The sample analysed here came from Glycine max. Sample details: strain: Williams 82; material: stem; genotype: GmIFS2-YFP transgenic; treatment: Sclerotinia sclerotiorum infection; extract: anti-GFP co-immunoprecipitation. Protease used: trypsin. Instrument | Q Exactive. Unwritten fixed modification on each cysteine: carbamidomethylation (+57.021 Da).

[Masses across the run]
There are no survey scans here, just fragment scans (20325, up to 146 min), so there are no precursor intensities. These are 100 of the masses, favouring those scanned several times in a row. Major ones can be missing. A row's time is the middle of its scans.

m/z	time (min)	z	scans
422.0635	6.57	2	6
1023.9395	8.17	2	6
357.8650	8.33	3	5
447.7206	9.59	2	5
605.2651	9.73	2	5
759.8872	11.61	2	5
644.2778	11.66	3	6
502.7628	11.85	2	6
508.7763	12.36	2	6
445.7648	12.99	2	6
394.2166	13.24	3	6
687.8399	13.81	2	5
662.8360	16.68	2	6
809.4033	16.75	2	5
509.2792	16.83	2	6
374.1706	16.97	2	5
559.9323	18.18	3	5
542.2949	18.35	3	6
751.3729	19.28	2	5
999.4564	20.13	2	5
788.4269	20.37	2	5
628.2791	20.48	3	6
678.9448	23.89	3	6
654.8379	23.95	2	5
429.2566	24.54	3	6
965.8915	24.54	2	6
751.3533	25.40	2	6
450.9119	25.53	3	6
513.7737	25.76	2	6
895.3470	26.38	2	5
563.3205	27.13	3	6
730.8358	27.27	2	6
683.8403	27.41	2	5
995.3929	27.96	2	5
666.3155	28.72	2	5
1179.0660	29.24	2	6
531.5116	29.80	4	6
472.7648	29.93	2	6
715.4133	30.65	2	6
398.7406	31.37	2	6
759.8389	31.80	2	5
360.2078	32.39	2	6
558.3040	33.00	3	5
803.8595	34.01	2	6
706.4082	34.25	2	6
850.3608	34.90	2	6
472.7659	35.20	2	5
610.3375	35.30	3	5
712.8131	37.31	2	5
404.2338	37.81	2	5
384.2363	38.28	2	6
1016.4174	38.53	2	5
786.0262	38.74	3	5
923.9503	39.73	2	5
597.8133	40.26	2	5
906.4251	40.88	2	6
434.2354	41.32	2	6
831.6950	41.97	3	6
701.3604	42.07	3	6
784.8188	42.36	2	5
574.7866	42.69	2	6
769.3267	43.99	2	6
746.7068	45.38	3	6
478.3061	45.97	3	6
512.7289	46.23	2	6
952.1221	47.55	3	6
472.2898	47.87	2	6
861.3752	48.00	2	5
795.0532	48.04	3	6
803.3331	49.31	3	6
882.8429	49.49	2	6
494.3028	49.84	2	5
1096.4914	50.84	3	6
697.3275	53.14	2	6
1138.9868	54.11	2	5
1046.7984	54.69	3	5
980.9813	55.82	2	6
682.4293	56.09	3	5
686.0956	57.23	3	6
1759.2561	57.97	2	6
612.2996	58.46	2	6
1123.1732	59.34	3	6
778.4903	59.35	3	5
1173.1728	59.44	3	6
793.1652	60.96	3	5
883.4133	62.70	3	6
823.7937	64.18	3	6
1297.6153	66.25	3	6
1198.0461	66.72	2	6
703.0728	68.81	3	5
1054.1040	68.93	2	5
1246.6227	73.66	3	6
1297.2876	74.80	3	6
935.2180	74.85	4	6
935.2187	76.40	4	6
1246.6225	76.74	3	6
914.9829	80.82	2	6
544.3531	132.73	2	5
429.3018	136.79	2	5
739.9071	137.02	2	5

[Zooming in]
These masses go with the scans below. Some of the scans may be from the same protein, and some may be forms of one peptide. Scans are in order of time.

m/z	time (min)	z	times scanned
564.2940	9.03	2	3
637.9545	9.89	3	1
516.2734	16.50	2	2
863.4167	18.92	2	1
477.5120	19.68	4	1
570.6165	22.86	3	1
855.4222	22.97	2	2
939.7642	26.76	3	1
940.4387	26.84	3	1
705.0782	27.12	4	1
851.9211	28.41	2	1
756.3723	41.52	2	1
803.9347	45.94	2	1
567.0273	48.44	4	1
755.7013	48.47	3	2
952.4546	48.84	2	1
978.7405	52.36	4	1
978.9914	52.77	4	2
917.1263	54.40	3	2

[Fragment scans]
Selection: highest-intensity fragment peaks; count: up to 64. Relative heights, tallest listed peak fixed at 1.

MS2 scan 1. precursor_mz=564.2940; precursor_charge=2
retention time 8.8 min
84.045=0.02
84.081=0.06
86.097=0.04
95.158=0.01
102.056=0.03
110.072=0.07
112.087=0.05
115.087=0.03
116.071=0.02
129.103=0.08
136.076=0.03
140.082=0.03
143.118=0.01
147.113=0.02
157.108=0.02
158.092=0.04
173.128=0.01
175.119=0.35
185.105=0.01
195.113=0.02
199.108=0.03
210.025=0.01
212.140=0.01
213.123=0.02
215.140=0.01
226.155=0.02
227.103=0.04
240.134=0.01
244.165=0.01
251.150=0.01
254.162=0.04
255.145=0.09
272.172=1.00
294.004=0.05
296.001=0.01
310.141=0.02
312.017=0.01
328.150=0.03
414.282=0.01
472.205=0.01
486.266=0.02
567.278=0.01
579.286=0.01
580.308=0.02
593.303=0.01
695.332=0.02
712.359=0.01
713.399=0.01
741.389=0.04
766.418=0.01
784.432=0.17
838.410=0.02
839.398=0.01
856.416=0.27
Peak labels: imm(E-H2O) (84.05), imm(L/I) (86.10), imm(E) (102.06), imm(R-NH3) (112.09), y1-H2O (157.11), y1-NH3 (158.09), y1 (175.12), int PE-CO (199.11), int TL (215.14), int PE (227.10), y2-H2O (254.16), y2-NH3 (255.15), y2 (272.17), int PET-H2O (310.14), int PET (328.15), b5 (472.21), int TLRD (486.27), b6-H2O (567.28), int PETLRD (712.36), a7 (713.40), b7 (741.39), b8-H2O (838.41), b8 (856.42)
Call: GSPETLRDPR
Probability correct: 0.90
Competing matches: none close

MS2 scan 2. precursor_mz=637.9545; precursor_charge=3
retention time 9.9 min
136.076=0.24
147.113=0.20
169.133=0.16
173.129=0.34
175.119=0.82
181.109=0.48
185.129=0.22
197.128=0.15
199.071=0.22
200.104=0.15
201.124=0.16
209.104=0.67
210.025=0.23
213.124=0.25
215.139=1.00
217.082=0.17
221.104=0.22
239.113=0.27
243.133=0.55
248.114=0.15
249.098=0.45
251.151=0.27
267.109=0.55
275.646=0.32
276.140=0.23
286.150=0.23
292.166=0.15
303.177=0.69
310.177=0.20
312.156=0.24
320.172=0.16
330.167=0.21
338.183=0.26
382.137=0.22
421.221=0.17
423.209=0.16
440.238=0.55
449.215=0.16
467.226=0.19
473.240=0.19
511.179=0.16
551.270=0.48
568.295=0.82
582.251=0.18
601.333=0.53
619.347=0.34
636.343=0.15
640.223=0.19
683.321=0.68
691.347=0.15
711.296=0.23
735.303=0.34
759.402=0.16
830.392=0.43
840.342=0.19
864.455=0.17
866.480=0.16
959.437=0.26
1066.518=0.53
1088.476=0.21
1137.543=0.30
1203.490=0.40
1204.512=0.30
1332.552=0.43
Peak labels: int SL-CO (173.13), y1 (175.12), int ES-H2O (199.07), int SL (201.12), a2 (215.14), int ES (217.08), int HE-CO (239.11), b2 (243.13), int HE-H2O (249.10), int LH (251.15), int HE (267.11), y4-NH3^2 (276.14), y2-NH3 (286.15), y2 (303.18), b3-H2O (312.16), int SLH-H2O (320.17), b3 (330.17), int SLH (338.18), int HED (382.14), y3-NH3 (423.21), y3 (440.24), int ESLH (467.23), int HEDE (511.18), y4-NH3 (551.27), y4 (568.30), y5 (683.32), b6-H2O (691.35), y11^2 (735.30), y6 (830.39), y7 (959.44), y8 (1088.48), y9 (1203.49), y10 (1332.55)
Call: IESLHEDEEFDQHQR
Probability correct: 0.99
Competing matches: none close

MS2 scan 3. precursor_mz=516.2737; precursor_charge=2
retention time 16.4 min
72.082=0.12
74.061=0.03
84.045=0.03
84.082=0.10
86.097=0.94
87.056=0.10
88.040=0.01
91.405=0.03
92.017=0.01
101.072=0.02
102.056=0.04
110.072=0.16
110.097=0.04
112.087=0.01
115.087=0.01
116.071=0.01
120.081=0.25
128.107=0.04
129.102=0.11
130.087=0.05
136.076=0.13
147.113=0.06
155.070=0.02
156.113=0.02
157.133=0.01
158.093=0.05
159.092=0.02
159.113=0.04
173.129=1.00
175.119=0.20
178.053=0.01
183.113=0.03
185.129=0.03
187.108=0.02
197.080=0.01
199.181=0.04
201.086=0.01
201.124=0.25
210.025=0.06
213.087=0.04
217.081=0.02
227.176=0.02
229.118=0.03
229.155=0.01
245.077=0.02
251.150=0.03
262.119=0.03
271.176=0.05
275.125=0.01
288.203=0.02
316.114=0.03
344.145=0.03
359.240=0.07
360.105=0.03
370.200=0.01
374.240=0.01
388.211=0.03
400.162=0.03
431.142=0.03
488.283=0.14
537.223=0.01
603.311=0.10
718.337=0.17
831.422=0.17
Peak labels: imm(E-H2O) (84.05), imm(L/I) (86.10), imm(D) (88.04), imm(E) (102.06), imm(R-NH3) (112.09), int AI-CO (157.13), y1-NH3 (158.09), a2 (173.13), y1 (175.12), b2-H2O (183.11), int AI (185.13), int LL-CO (199.18), int EA (201.09), b2 (201.12), int DE-CO (217.08), int LL (227.18), int LD (229.12), int DE (245.08), y2-NH3 (271.18), y2 (288.20), int DEA (316.11), int LDD (344.15), y3 (359.24), int DDE (360.11), int DDEA (431.14), y4 (488.28), y5 (603.31), y6 (718.34), y7 (831.42)
Call: SLLDDEAIR
Probability correct: 0.99
Competing matches: none close

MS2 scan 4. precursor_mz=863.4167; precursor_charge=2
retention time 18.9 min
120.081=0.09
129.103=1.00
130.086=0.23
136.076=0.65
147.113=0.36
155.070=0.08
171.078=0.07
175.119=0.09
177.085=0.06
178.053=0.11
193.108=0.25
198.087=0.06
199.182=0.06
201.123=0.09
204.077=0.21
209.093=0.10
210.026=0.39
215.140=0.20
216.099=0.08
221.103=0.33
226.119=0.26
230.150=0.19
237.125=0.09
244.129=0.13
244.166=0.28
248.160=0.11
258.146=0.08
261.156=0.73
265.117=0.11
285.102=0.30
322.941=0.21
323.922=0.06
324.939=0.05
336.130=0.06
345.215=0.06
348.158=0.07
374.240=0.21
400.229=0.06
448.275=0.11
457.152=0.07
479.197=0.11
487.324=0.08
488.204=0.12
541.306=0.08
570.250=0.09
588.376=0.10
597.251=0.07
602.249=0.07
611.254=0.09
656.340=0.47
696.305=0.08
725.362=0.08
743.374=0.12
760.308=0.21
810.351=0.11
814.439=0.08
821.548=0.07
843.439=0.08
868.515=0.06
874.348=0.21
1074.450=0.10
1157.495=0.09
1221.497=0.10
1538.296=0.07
Peak labels: imm(F) (120.08), y1-H2O (129.10), y1-NH3 (130.09), imm(Y) (136.08), y1 (147.11), b2-CH4SO (221.10), y2-NH3 (244.13), y2 (261.16), b2 (285.10), b3-CH4SO (336.13), y3 (374.24), b4 (457.15), b9-H2O^2 (479.20), y4 (487.32), b9^2 (488.20), y5 (588.38), b11-H2O^2 (611.25), b7 (760.31), b8-CH4SO (810.35), b8 (874.35), b11-H2O (1221.50)
Call: HM[Oxidation]DGFGVNTYTLINK
Probability correct: 0.98
Competing matches: none close

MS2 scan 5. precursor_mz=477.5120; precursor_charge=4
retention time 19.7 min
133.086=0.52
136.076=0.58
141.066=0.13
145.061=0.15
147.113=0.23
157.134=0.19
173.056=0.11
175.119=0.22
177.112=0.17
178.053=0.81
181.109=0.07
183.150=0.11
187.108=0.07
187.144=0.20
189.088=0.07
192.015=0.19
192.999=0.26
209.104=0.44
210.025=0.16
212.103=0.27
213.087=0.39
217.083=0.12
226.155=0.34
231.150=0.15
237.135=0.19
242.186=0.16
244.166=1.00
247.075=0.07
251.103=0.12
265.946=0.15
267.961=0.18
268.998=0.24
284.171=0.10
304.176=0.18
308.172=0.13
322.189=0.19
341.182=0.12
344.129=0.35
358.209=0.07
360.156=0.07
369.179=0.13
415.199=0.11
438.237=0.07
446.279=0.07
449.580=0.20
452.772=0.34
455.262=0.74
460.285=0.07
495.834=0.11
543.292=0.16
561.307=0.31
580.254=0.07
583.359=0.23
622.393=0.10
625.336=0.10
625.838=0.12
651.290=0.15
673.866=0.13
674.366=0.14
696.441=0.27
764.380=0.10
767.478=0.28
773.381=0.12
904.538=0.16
Peak labels: a2 (145.06), y1 (147.11), b2 (173.06), y2-H2O (226.16), y2 (244.17), int VHA (308.17), int HAL (322.19), y3-NH3 (341.18), int PDM (344.13), y3 (358.21), int FPD (360.16), y4-NH3 (438.24), int GLKF (446.28), y12^3 (449.58), y8^2 (452.77), y4 (455.26), b5-H2O (543.29), b5 (561.31), int PDMVH (580.25), y5 (583.36), y11^2 (625.34), y11^2 isotope (625.84), int PDMVHA (651.29), y12^2 (673.87), y12^2 isotope (674.37), y6 (696.44), y7 (767.48), b7 (773.38), y8 (904.54)
Call: DGLKFPDMVHALKPNPK
Probability correct: 0.99
Competing matches: none close

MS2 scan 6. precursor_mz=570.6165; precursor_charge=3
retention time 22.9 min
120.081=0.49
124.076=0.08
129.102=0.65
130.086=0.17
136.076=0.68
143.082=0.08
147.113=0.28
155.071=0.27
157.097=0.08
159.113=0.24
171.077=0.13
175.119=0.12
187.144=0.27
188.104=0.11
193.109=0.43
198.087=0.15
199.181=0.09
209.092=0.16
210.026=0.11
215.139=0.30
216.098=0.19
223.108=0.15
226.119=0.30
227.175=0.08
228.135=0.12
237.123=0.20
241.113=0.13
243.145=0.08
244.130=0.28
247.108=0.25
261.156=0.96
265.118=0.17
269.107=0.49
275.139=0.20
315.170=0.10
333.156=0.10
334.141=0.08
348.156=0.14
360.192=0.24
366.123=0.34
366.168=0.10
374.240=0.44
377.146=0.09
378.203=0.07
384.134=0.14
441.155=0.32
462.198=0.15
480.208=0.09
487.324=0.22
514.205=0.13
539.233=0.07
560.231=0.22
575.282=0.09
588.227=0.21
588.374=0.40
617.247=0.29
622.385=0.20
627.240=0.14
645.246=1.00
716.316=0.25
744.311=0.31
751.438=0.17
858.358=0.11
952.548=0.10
Relative to scan 4, the neutral mass is about 15.99 Da lighter. Shared peaks include that scan's y1, y2, y3, y4 and y5. Moved by the same mass, divided by the ion's charge: that scan's b2 to 269.11, b4 to 441.16, b7 to 744.31, b8 to 858.36, b9^2 to 480.21.
Peak labels: imm(F) (120.08), y1-H2O (129.10), y1-NH3 (130.09), imm(Y) (136.08), y1 (147.11), int GV (157.10), int TL-CO (187.14), int NT-CO (188.10), int NT-H2O (198.09), int LI-CO (199.18), int TL (215.14), int NT (216.10), int LI (227.18), int IN (228.14), int TY-CO (237.12), a2 (241.11), y2-H2O (243.15), y2-NH3 (244.13), int TY-H2O (247.11), y2 (261.16), int TY (265.12), b2 (269.11), int TYT-H2O (348.16), int YTL-H2O (360.19), b3-H2O (366.12), int TYT (366.17), y3 (374.24), int DGFG (377.15), int YTL (378.20), b3 (384.13), b4 (441.16), b9^2 (480.21), y4 (487.32), a5 (560.23), b5 (588.23), y5 (588.37), a6 (617.25), b6-H2O (627.24), b6 (645.25), a7 (716.32), b7 (744.31), y6 (751.44), b8 (858.36)
Call: HMDGFGVNTYTLINK
Probability correct: 0.99
Competing matches: none close

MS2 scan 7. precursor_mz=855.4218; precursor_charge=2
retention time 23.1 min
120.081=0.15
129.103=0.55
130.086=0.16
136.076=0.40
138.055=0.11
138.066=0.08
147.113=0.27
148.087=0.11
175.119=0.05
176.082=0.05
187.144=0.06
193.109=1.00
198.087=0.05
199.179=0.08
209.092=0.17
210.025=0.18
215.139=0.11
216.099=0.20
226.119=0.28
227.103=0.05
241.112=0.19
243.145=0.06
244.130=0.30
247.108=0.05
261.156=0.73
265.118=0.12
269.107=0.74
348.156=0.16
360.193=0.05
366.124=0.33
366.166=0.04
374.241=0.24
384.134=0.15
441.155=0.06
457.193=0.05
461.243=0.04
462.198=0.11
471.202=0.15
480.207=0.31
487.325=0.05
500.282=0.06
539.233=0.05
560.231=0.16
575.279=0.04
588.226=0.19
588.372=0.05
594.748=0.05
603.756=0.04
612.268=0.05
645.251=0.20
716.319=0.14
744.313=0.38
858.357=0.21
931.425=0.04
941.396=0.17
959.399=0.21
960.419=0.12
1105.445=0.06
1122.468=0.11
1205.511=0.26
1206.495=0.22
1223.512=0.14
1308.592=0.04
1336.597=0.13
The same neutral mass as scan 6, in a different charge state and at about the same time. The peaks in common include scan 6's b7, b8, b9^2, y1, y2, y3, y4 and y5.
Peak labels: imm(F) (120.08), y1-H2O (129.10), y1-NH3 (130.09), imm(Y) (136.08), y1 (147.11), int TL-CO (187.14), int NT-H2O (198.09), int TL (215.14), int NT (216.10), a2 (241.11), y2-H2O (243.15), y2-NH3 (244.13), int TY-H2O (247.11), y2 (261.16), int TY (265.12), b2 (269.11), int TYT-H2O (348.16), b3-H2O (366.12), int TYT (366.17), y3 (374.24), b3 (384.13), b4 (441.16), b9-H2O^2 (471.20), b9^2 (480.21), y4 (487.33), a5 (560.23), b5 (588.23), y5 (588.37), b6 (645.25), a7 (716.32), b7 (744.31), b8 (858.36), b9-H2O (941.40), b9 (959.40), b10-NH3 (1105.45), b10 (1122.47), b11-H2O (1205.51), b11-NH3 (1206.50), b11 (1223.51), b12 (1336.60)
Call: HMDGFGVNTYTLINK
Probability correct: 0.99
Competing matches: none close

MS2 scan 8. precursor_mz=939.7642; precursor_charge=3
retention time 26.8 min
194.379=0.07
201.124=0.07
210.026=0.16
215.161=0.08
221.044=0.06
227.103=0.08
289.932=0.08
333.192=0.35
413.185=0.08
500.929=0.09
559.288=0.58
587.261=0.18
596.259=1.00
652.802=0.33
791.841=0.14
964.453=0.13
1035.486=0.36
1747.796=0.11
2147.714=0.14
Peak labels: int SI (201.12), int PE (227.10), y2 (333.19), y4 (559.29), b12-H2O^2 (587.26), b12^2 (596.26), b13^2 (652.80), b15^2 (791.84), y8 (964.45), y9 (1035.49)
Call: VGGSNHSHATQDLYDSIAAGNYPEWK
Probability correct: 0.90
Competing matches: none close

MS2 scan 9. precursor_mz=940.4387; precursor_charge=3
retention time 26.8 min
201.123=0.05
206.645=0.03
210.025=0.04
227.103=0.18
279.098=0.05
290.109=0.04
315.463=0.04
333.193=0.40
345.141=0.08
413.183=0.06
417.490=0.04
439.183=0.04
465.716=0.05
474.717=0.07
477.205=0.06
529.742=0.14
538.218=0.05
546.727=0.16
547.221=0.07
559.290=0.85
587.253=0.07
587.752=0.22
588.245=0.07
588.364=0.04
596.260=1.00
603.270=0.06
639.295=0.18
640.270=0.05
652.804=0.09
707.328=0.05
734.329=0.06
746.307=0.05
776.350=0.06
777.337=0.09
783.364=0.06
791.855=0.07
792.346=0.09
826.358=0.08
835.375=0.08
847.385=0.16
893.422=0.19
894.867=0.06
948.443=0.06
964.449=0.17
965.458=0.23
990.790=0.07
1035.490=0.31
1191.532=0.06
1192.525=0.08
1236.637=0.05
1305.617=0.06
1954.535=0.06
Peak labels: int SI (201.12), int PE (227.10), int YD (279.10), y2 (333.19), int TQD (345.14), int PEW (413.18), b10-H2O^2 (465.72), b10^2 (474.72), b11-H2O^2 (529.74), y4 (559.29), b12-H2O^2 (587.25), b12-NH3^2 (587.75), b12^2 (596.26), b7 (639.30), b13^2 (652.80), b14^2 (734.33), b8 (776.35), b15^2 (791.86), b16-H2O^2 (826.36), b16^2 (835.38), b9 (847.39), y7 (893.42), b10 (948.44), y8 (964.45), y8 isotope (965.46), y9 (1035.49), b12 (1191.53), b12 isotope (1192.53)
Call: VGGSNHSHATQDLYDSIAAGNYPEWK isolated at M+2
Probability correct: 0.99
Competing matches: none close

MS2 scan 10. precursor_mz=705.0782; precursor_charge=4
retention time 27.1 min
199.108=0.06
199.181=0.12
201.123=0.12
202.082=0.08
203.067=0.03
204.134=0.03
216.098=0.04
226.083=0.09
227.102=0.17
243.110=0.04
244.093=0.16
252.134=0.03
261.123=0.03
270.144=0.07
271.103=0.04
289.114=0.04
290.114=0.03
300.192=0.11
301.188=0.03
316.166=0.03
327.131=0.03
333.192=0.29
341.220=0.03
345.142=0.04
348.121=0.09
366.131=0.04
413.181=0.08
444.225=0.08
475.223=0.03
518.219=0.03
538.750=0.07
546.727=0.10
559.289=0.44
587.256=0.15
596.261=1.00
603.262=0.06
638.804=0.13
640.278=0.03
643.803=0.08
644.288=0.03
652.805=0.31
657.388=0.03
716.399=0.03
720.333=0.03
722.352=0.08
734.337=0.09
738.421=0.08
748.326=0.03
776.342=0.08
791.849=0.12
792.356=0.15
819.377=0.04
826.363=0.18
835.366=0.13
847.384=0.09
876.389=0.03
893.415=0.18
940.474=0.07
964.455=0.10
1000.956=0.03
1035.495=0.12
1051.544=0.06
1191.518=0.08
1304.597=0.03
The same neutral mass as scan 8, in a different charge state and at about the same time. Recurring here: that scan's b12^2, b13^2, b15^2, y2, y4, y8 and y9.
Peak labels: int PE-CO (199.11), int SI (201.12), int SN (202.08), int DS (203.07), int QD-CO (216.10), int PE (227.10), int AGN (243.11), int QD (244.09), int YP (261.12), y2-NH3 (316.17), int TQD-H2O (327.13), y2 (333.19), int TQD (345.14), int YDS-H2O (348.12), int YDS (366.13), int PEW (413.18), y3-H2O (444.23), b11^2 (538.75), y4 (559.29), b12-H2O^2 (587.26), b12^2 (596.26), b13-H2O^2 (643.80), b13-NH3^2 (644.29), b13^2 (652.81), y5 (722.35), b14^2 (734.34), b8 (776.34), b15^2 (791.85), b15^2 isotope (792.36), y6-NH3 (819.38), b16-H2O^2 (826.36), b16^2 (835.37), b9 (847.38), y7-NH3 (876.39), y7 (893.42), y8 (964.46), y9 (1035.50), b12 (1191.52), b13 (1304.60)
Call: VGGSNHSHATQDLYDSIAAGNYPEWK
Probability correct: 0.99
Competing matches: none close

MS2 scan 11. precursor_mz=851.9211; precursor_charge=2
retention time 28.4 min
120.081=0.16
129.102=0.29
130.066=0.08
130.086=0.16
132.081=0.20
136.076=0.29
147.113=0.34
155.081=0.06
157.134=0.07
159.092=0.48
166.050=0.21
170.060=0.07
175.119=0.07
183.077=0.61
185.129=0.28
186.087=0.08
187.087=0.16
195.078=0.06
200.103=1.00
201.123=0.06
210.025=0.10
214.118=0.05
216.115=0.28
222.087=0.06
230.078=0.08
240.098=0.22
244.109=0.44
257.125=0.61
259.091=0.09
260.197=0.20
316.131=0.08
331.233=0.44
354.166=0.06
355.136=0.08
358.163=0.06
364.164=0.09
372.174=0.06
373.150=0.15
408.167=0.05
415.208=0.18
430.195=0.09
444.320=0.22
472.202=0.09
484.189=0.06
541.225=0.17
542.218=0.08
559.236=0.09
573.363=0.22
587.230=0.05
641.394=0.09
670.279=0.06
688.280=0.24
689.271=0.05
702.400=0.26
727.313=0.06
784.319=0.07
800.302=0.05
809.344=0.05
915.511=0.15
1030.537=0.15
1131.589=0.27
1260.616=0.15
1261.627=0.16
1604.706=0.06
Peak labels: y1-H2O (129.10), y1-NH3 (130.09), y1 (147.11), int IA-CO (157.13), imm(W) (159.09), b2-NH3 (183.08), int IA (185.13), int QG (186.09), b2 (200.10), int NV (214.12), int GW-CO (216.12), int DN (230.08), b3-NH3 (240.10), int GW (244.11), b3 (257.13), int EE (259.09), y2 (260.20), int WE (316.13), y3 (331.23), int EEI-H2O (354.17), int VEE (358.16), int EEI (372.17), int GWE (373.15), int TDNV (430.20), y4 (444.32), int NVEE (472.20), y5 (573.36), y6 (702.40), y8 (915.51), y9 (1030.54), y10 (1131.59), y11 (1260.62), y11 isotope (1261.63)
Call: AQGWETDNVEEIALK
Probability correct: 0.99
Competing matches: none close

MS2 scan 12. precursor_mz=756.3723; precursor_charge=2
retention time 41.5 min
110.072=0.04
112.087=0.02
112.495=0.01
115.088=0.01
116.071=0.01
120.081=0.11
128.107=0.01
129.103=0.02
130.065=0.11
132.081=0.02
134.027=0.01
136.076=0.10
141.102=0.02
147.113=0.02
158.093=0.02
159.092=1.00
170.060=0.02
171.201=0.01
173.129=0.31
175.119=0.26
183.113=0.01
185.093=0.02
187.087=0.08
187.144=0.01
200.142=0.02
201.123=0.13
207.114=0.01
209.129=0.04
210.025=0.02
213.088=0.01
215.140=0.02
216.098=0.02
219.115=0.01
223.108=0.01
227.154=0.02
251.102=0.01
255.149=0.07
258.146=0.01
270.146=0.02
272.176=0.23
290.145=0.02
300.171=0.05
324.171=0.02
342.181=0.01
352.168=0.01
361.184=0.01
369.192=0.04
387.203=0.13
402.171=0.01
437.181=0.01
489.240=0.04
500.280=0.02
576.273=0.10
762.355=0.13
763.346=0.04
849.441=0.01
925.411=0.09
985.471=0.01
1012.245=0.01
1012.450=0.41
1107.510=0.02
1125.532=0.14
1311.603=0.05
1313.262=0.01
Peak labels: imm(R-NH3) (112.09), imm(Y) (136.08), y1-NH3 (158.09), imm(W) (159.09), a2 (173.13), y1 (175.12), b2-H2O (183.11), b2 (201.12), int SQ (216.10), int SY-CO (223.11), int SY (251.10), int IW-CO (272.18), y2 (290.15), int IW (300.17), y3 (361.18), b3-H2O (369.19), b3 (387.20), int SYW (437.18), y4 (489.24), b4 (500.28), y5 (576.27), y6 (762.36), y7 (925.41), y8 (1012.45), y9-H2O (1107.51), y9 (1125.53), y10 (1311.60)
Call: SIWISYWSQADR
Probability correct: 0.99
Competing matches: none close

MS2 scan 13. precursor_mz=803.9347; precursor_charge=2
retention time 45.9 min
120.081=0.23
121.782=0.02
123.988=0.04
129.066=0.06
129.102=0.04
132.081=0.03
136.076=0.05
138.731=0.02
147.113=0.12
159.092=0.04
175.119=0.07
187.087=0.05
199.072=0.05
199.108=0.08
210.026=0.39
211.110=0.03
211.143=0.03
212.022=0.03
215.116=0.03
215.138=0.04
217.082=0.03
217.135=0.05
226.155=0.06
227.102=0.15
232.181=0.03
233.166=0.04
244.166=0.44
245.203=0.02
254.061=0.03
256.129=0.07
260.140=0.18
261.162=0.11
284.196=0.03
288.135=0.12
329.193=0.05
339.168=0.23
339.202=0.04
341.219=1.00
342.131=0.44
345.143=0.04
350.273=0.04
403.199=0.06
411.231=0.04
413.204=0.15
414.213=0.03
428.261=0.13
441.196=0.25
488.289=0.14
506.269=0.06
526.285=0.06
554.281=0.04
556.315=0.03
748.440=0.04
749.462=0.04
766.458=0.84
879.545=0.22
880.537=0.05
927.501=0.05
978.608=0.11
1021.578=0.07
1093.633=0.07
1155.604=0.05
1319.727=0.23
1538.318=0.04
Peak labels: imm(W) (159.09), y1 (175.12), y2-NH3 (215.12), a2 (260.14), b2 (288.14), int PLQ (339.20), int PED (342.13), y4-NH3 (411.23), y4 (428.26), int PEDV (441.20), int PEDVL (554.28), y5 (556.32), y7 (766.46), y8 (879.55), y9 (978.61), y10 (1093.63), y12 (1319.73)
Call: TWPEDVLPLQPVGR
Probability correct: 0.99
Competing matches: none close

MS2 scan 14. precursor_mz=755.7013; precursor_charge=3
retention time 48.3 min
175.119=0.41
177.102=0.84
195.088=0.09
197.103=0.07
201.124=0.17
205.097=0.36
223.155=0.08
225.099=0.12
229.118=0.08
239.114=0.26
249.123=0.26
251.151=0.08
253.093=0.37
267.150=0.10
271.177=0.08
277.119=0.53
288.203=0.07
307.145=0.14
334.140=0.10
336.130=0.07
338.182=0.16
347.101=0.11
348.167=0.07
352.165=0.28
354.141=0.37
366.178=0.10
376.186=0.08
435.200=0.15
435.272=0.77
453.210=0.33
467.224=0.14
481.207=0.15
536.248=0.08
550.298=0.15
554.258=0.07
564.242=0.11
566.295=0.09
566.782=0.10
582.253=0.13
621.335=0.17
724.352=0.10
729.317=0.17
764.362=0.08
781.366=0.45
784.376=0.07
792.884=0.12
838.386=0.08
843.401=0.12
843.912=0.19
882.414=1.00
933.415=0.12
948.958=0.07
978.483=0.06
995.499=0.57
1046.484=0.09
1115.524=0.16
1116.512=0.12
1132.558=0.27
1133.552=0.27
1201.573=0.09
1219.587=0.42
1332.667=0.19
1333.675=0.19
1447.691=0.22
Peak labels: y1 (175.12), a2 (177.10), int SH-CO (197.10), int VT (201.12), b2 (205.10), int HL-CO (223.16), int SH (225.10), int EV (229.12), int TH (239.11), int FE-CO (249.12), int HL (251.15), int HD (253.09), y2-NH3 (271.18), int FE (277.12), y2 (288.20), int ADF (334.14), int THD-H2O (336.13), int VTH (338.18), int CAD (347.10), b3 (352.17), int THD (354.14), int HDI (366.18), int FEV (376.19), y3 (435.27), a4 (453.21), int EVTH (467.22), b4 (481.21), y4 (550.30), y9^2 (566.78), y5 (621.34), y12^2 (724.35), y6 (781.37), y13-NH3^2 (784.38), y13^2 (792.88), y14^2 (843.40), y7 (882.41), b8 (933.42), y8 (995.50), b10-H2O (1115.52), y9 (1132.56), y9 isotope (1133.55), y10-H2O (1201.57), y10 (1219.59), y11 (1332.67), y11 isotope (1333.68), y12 (1447.69)
Call: GFFEVTHDISHLTCADFLR
Probability correct: 0.99
Competing matches: none close

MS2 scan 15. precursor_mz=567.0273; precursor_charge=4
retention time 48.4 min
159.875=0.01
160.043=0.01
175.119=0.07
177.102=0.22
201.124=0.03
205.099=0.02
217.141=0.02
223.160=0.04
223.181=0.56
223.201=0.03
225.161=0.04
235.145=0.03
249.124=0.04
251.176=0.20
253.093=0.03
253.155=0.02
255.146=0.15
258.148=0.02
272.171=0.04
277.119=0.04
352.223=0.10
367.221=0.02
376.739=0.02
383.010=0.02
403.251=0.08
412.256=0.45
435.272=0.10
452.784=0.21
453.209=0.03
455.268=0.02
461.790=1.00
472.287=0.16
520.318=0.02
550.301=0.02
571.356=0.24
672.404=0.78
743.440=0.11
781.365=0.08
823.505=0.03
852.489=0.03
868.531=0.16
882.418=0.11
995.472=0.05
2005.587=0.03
The same neutral mass as scan 14, in a different charge state and at about the same time. Shared peaks include that scan's b2, y1, y3, y4, y6 and y7.
Peak labels: y1 (175.12), a2 (177.10), b2 (205.10), y3 (435.27), y4 (550.30), y6 (781.37), y7 (882.42)
Call: GFFEVTHDISHLTCADFLR
Probability correct: 0.90
Competing matches: none close

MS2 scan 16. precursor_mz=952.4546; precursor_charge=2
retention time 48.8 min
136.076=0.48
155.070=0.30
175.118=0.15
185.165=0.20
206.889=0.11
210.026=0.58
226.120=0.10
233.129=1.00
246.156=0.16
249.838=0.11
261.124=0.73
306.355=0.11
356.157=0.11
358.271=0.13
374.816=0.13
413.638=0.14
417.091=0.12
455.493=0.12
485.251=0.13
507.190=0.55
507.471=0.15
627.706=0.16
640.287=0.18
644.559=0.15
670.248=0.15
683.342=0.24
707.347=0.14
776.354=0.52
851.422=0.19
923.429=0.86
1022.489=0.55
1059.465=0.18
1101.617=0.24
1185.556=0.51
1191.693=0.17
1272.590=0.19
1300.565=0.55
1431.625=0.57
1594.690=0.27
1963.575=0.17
Peak labels: imm(Y) (136.08), y1 (175.12), a2 (185.17), int PY-CO (233.13), y2 (246.16), int PY (261.12), int PYMD (507.19), y7 (776.35), y8 (923.43), y9 (1022.49), b10 (1185.56), y11 (1300.57), y12 (1431.63), y13 (1594.69)
Call: VLPYMDYVFGNETEAR
Probability correct: 0.99
Competing matches: none close

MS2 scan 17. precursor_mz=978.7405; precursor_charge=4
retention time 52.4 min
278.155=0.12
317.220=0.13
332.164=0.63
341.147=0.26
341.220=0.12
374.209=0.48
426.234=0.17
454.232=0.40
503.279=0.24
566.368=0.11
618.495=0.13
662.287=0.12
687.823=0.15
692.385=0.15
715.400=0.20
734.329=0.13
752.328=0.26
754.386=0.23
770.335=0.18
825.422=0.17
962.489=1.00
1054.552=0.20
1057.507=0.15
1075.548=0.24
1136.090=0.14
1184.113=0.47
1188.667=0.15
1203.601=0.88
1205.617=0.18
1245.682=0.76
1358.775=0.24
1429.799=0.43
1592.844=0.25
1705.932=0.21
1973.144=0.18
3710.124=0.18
Peak labels: y3 (317.22), b3 (332.16), int PYL (374.21), y5 (503.28), y14^2 (715.40), y7 (754.39), y8 (825.42), y9 (962.49), y10 (1075.55), y23^2 (1184.11), y11 (1188.67), y12 (1245.68), y13 (1358.78), y14 (1429.80), y15 (1592.84), y16 (1705.93)
Call: SLMAPYLPQGGTGAGGSPYSEGGALYALGLIHANHGEGIK
Probability correct: 0.90
Competing matches: none close

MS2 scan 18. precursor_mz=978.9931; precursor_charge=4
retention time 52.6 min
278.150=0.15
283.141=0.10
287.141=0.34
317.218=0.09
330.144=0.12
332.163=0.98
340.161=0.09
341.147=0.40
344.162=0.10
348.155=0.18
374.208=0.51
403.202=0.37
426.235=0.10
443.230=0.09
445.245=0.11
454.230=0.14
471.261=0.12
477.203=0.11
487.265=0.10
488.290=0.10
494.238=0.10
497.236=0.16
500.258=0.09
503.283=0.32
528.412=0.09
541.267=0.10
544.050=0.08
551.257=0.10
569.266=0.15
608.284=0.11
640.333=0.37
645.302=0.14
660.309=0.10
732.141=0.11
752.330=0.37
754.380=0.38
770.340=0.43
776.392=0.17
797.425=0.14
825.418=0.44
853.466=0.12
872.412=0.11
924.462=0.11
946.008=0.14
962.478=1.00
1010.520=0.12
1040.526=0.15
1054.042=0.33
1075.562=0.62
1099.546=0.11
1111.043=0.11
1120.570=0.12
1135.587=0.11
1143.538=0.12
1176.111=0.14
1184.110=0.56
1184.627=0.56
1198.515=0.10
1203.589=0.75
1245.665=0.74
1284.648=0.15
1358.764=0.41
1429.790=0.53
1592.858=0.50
Peak labels: int PQG (283.14), y3 (317.22), int SPY-H2O (330.14), b3 (332.16), int PQGG (340.16), int SPY (348.16), int PYL (374.21), b4 (403.20), int APYL (445.25), int PYLP (471.26), b5 (500.26), y5 (503.28), y6 (640.33), b6-H2O (645.30), y7 (754.38), b7 (776.39), y8 (825.42), y16^2 (853.47), y19^2 (946.01), y9 (962.48), y20^2 (1010.52), b10-H2O (1040.53), y21^2 (1054.04), y10 (1075.56), y22^2 (1135.59), y23^2 (1184.11), y12 (1245.67), y26^2 (1284.65), y13 (1358.76), y14 (1429.79), y15 (1592.86)
Call: SLMAPYLPQGGTGAGGSPYSEGGALYALGLIHANHGEGIK isolated at M+1
Probability correct: 0.99
Competing matches: none close

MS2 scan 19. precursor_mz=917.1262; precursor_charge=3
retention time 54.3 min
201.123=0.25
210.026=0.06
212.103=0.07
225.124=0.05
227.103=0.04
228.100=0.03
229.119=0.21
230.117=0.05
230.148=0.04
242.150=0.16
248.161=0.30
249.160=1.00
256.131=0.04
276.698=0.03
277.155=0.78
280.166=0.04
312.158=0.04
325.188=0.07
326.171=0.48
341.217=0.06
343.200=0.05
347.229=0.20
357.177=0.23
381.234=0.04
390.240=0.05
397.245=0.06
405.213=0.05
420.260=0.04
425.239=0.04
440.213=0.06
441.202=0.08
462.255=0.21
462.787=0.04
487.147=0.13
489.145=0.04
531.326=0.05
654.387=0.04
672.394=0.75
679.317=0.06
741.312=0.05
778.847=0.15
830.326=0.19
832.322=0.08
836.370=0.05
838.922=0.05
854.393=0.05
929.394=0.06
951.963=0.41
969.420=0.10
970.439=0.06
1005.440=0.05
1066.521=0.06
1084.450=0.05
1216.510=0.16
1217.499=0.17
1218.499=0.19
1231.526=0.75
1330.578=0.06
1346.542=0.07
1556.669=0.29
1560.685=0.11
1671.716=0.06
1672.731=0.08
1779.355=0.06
Peak labels: int VT (201.12), int PE (227.10), int LD (229.12), y2-H2O (230.15), int IQ (242.15), y2 (248.16), a2 (249.16), b2 (277.16), int IQT-H2O (325.19), int LDP (326.17), int IQT (343.20), y3 (347.23), b3 (390.24), int YIQ (405.21), int PLDV (425.24), int DPLD (441.20), y4 (462.26), y6-H2O (654.39), y6 (672.39), y14^2 (838.92), y16^2 (951.96)
Call: LYIQTLDPENEDRLDFDPLDVTK
Probability correct: 0.90
Competing matches: none close

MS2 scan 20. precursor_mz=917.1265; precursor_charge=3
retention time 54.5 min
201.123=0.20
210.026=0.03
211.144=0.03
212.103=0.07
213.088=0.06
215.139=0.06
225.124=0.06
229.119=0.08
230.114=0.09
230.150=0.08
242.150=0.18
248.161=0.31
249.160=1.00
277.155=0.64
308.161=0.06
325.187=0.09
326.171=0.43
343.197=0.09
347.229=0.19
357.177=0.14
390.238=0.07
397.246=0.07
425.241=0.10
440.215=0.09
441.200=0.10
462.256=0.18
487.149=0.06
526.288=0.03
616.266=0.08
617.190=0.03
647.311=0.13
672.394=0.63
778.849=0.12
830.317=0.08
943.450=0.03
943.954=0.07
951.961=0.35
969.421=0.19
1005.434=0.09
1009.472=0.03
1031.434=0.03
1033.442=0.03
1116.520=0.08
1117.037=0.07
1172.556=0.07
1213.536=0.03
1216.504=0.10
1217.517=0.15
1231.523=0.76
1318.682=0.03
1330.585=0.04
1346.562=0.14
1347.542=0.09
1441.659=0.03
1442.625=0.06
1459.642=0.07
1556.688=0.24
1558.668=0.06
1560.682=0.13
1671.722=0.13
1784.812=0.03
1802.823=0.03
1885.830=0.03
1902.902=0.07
The same precursor as scan 19 and at about the same time. Recurring here: scan 19's b2, b3, y2, y3, y4, y6 and y16^2.
Peak labels: int VT (201.12), int PL (211.14), int QT-H2O (212.10), int DP (213.09), int TL (215.14), int LD (229.12), int QT (230.11), y2-H2O (230.15), int IQ (242.15), y2 (248.16), a2 (249.16), b2 (277.16), int IQT-H2O (325.19), int LDP (326.17), int IQT (343.20), y3 (347.23), b3 (390.24), int PLDV (425.24), int DPLD (441.20), y4 (462.26), int PLDVT (526.29), y6 (672.39), y16-NH3^2 (943.45), y16^2 (951.96), y17^2 (1009.47), y16 (1902.90)
Call: LYIQTLDPENEDRLDFDPLDVTK
Probability correct: 0.90
Competing matches: none close

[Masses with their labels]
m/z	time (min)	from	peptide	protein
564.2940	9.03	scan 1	GSPETLRDPR	CAT1 (or a close relative)
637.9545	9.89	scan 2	IESLHEDEEFDQHQR	26S proteasome non-ATPase regulatory subunit 1 homolog (I1KQE8)
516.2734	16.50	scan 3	SLLDDEAIR	CAT1
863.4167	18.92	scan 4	HM[Oxidation]DGFGVNTYTLINK	CAT1 (or a close relative)
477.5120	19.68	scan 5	DGLKFPDMVHALKPNPK	CAT1 (or a close relative)
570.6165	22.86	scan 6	HMDGFGVNTYTLINK	CAT1 (or a close relative)
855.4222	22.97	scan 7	HMDGFGVNTYTLINK	CAT1 (or a close relative)
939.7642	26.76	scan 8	VGGSNHSHATQDLYDSIAAGNYPEWK	CAT1 (or a close relative)
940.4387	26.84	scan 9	VGGSNHSHATQDLYDSIAAGNYPEWK isolated at M+2	CAT1 (or a close relative)
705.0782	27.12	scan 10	VGGSNHSHATQDLYDSIAAGNYPEWK	CAT1 (or a close relative)
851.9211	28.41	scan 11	AQGWETDNVEEIALK	Adenosine kinase (C6T7F3)
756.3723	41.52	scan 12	SIWISYWSQADR	CAT1 (or a close relative)
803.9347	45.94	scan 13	TWPEDVLPLQPVGR	CAT1 (or a close relative)
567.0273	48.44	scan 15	GFFEVTHDISHLTCADFLR	CAT1 (or a close relative)
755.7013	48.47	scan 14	GFFEVTHDISHLTCADFLR	CAT1 (or a close relative)
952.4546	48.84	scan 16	VLPYMDYVFGNETEAR	Adenosine kinase (C6T7F3)
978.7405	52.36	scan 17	SLMAPYLPQGGTGAGGSPYSEGGALYALGLIHANHGEGIK	26S proteasome non-ATPase regulatory subunit 1 homolog (I1KQE8)
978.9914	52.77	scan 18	SLMAPYLPQGGTGAGGSPYSEGGALYALGLIHANHGEGIK isolated at M+1	26S proteasome non-ATPase regulatory subunit 1 homolog (I1KQE8)
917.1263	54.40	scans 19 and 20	LYIQTLDPENEDRLDFDPLDVTK	CAT1 (or a close relative)

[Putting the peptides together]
- Scans 1, 3, 4, 5, 6, 7, 8, 9, 10, 12, 13, 14, 15, 19 and 20: 9 peptides of Catalase-1/2 (CAT1, P29756). These scans cover residues 73-91, 111-120, 147-163, 201-215, 234-305 and 465-476 of its 492 residues. 8 of the peptides could also come from a close relative.
- Scans 2, 17 and 18: 2 peptides of 26S proteasome non-ATPase regulatory subunit 1 homolog (LOC100817941, I1KQE8). These scans cover residues 49-63 and 435-474 of its 1006 residues.
- Scans 11 and 16: 2 peptides of Adenosine kinase (LOC100780391, C6T7F3). These scans cover residues 209-224 and 229-243 of its 341 residues.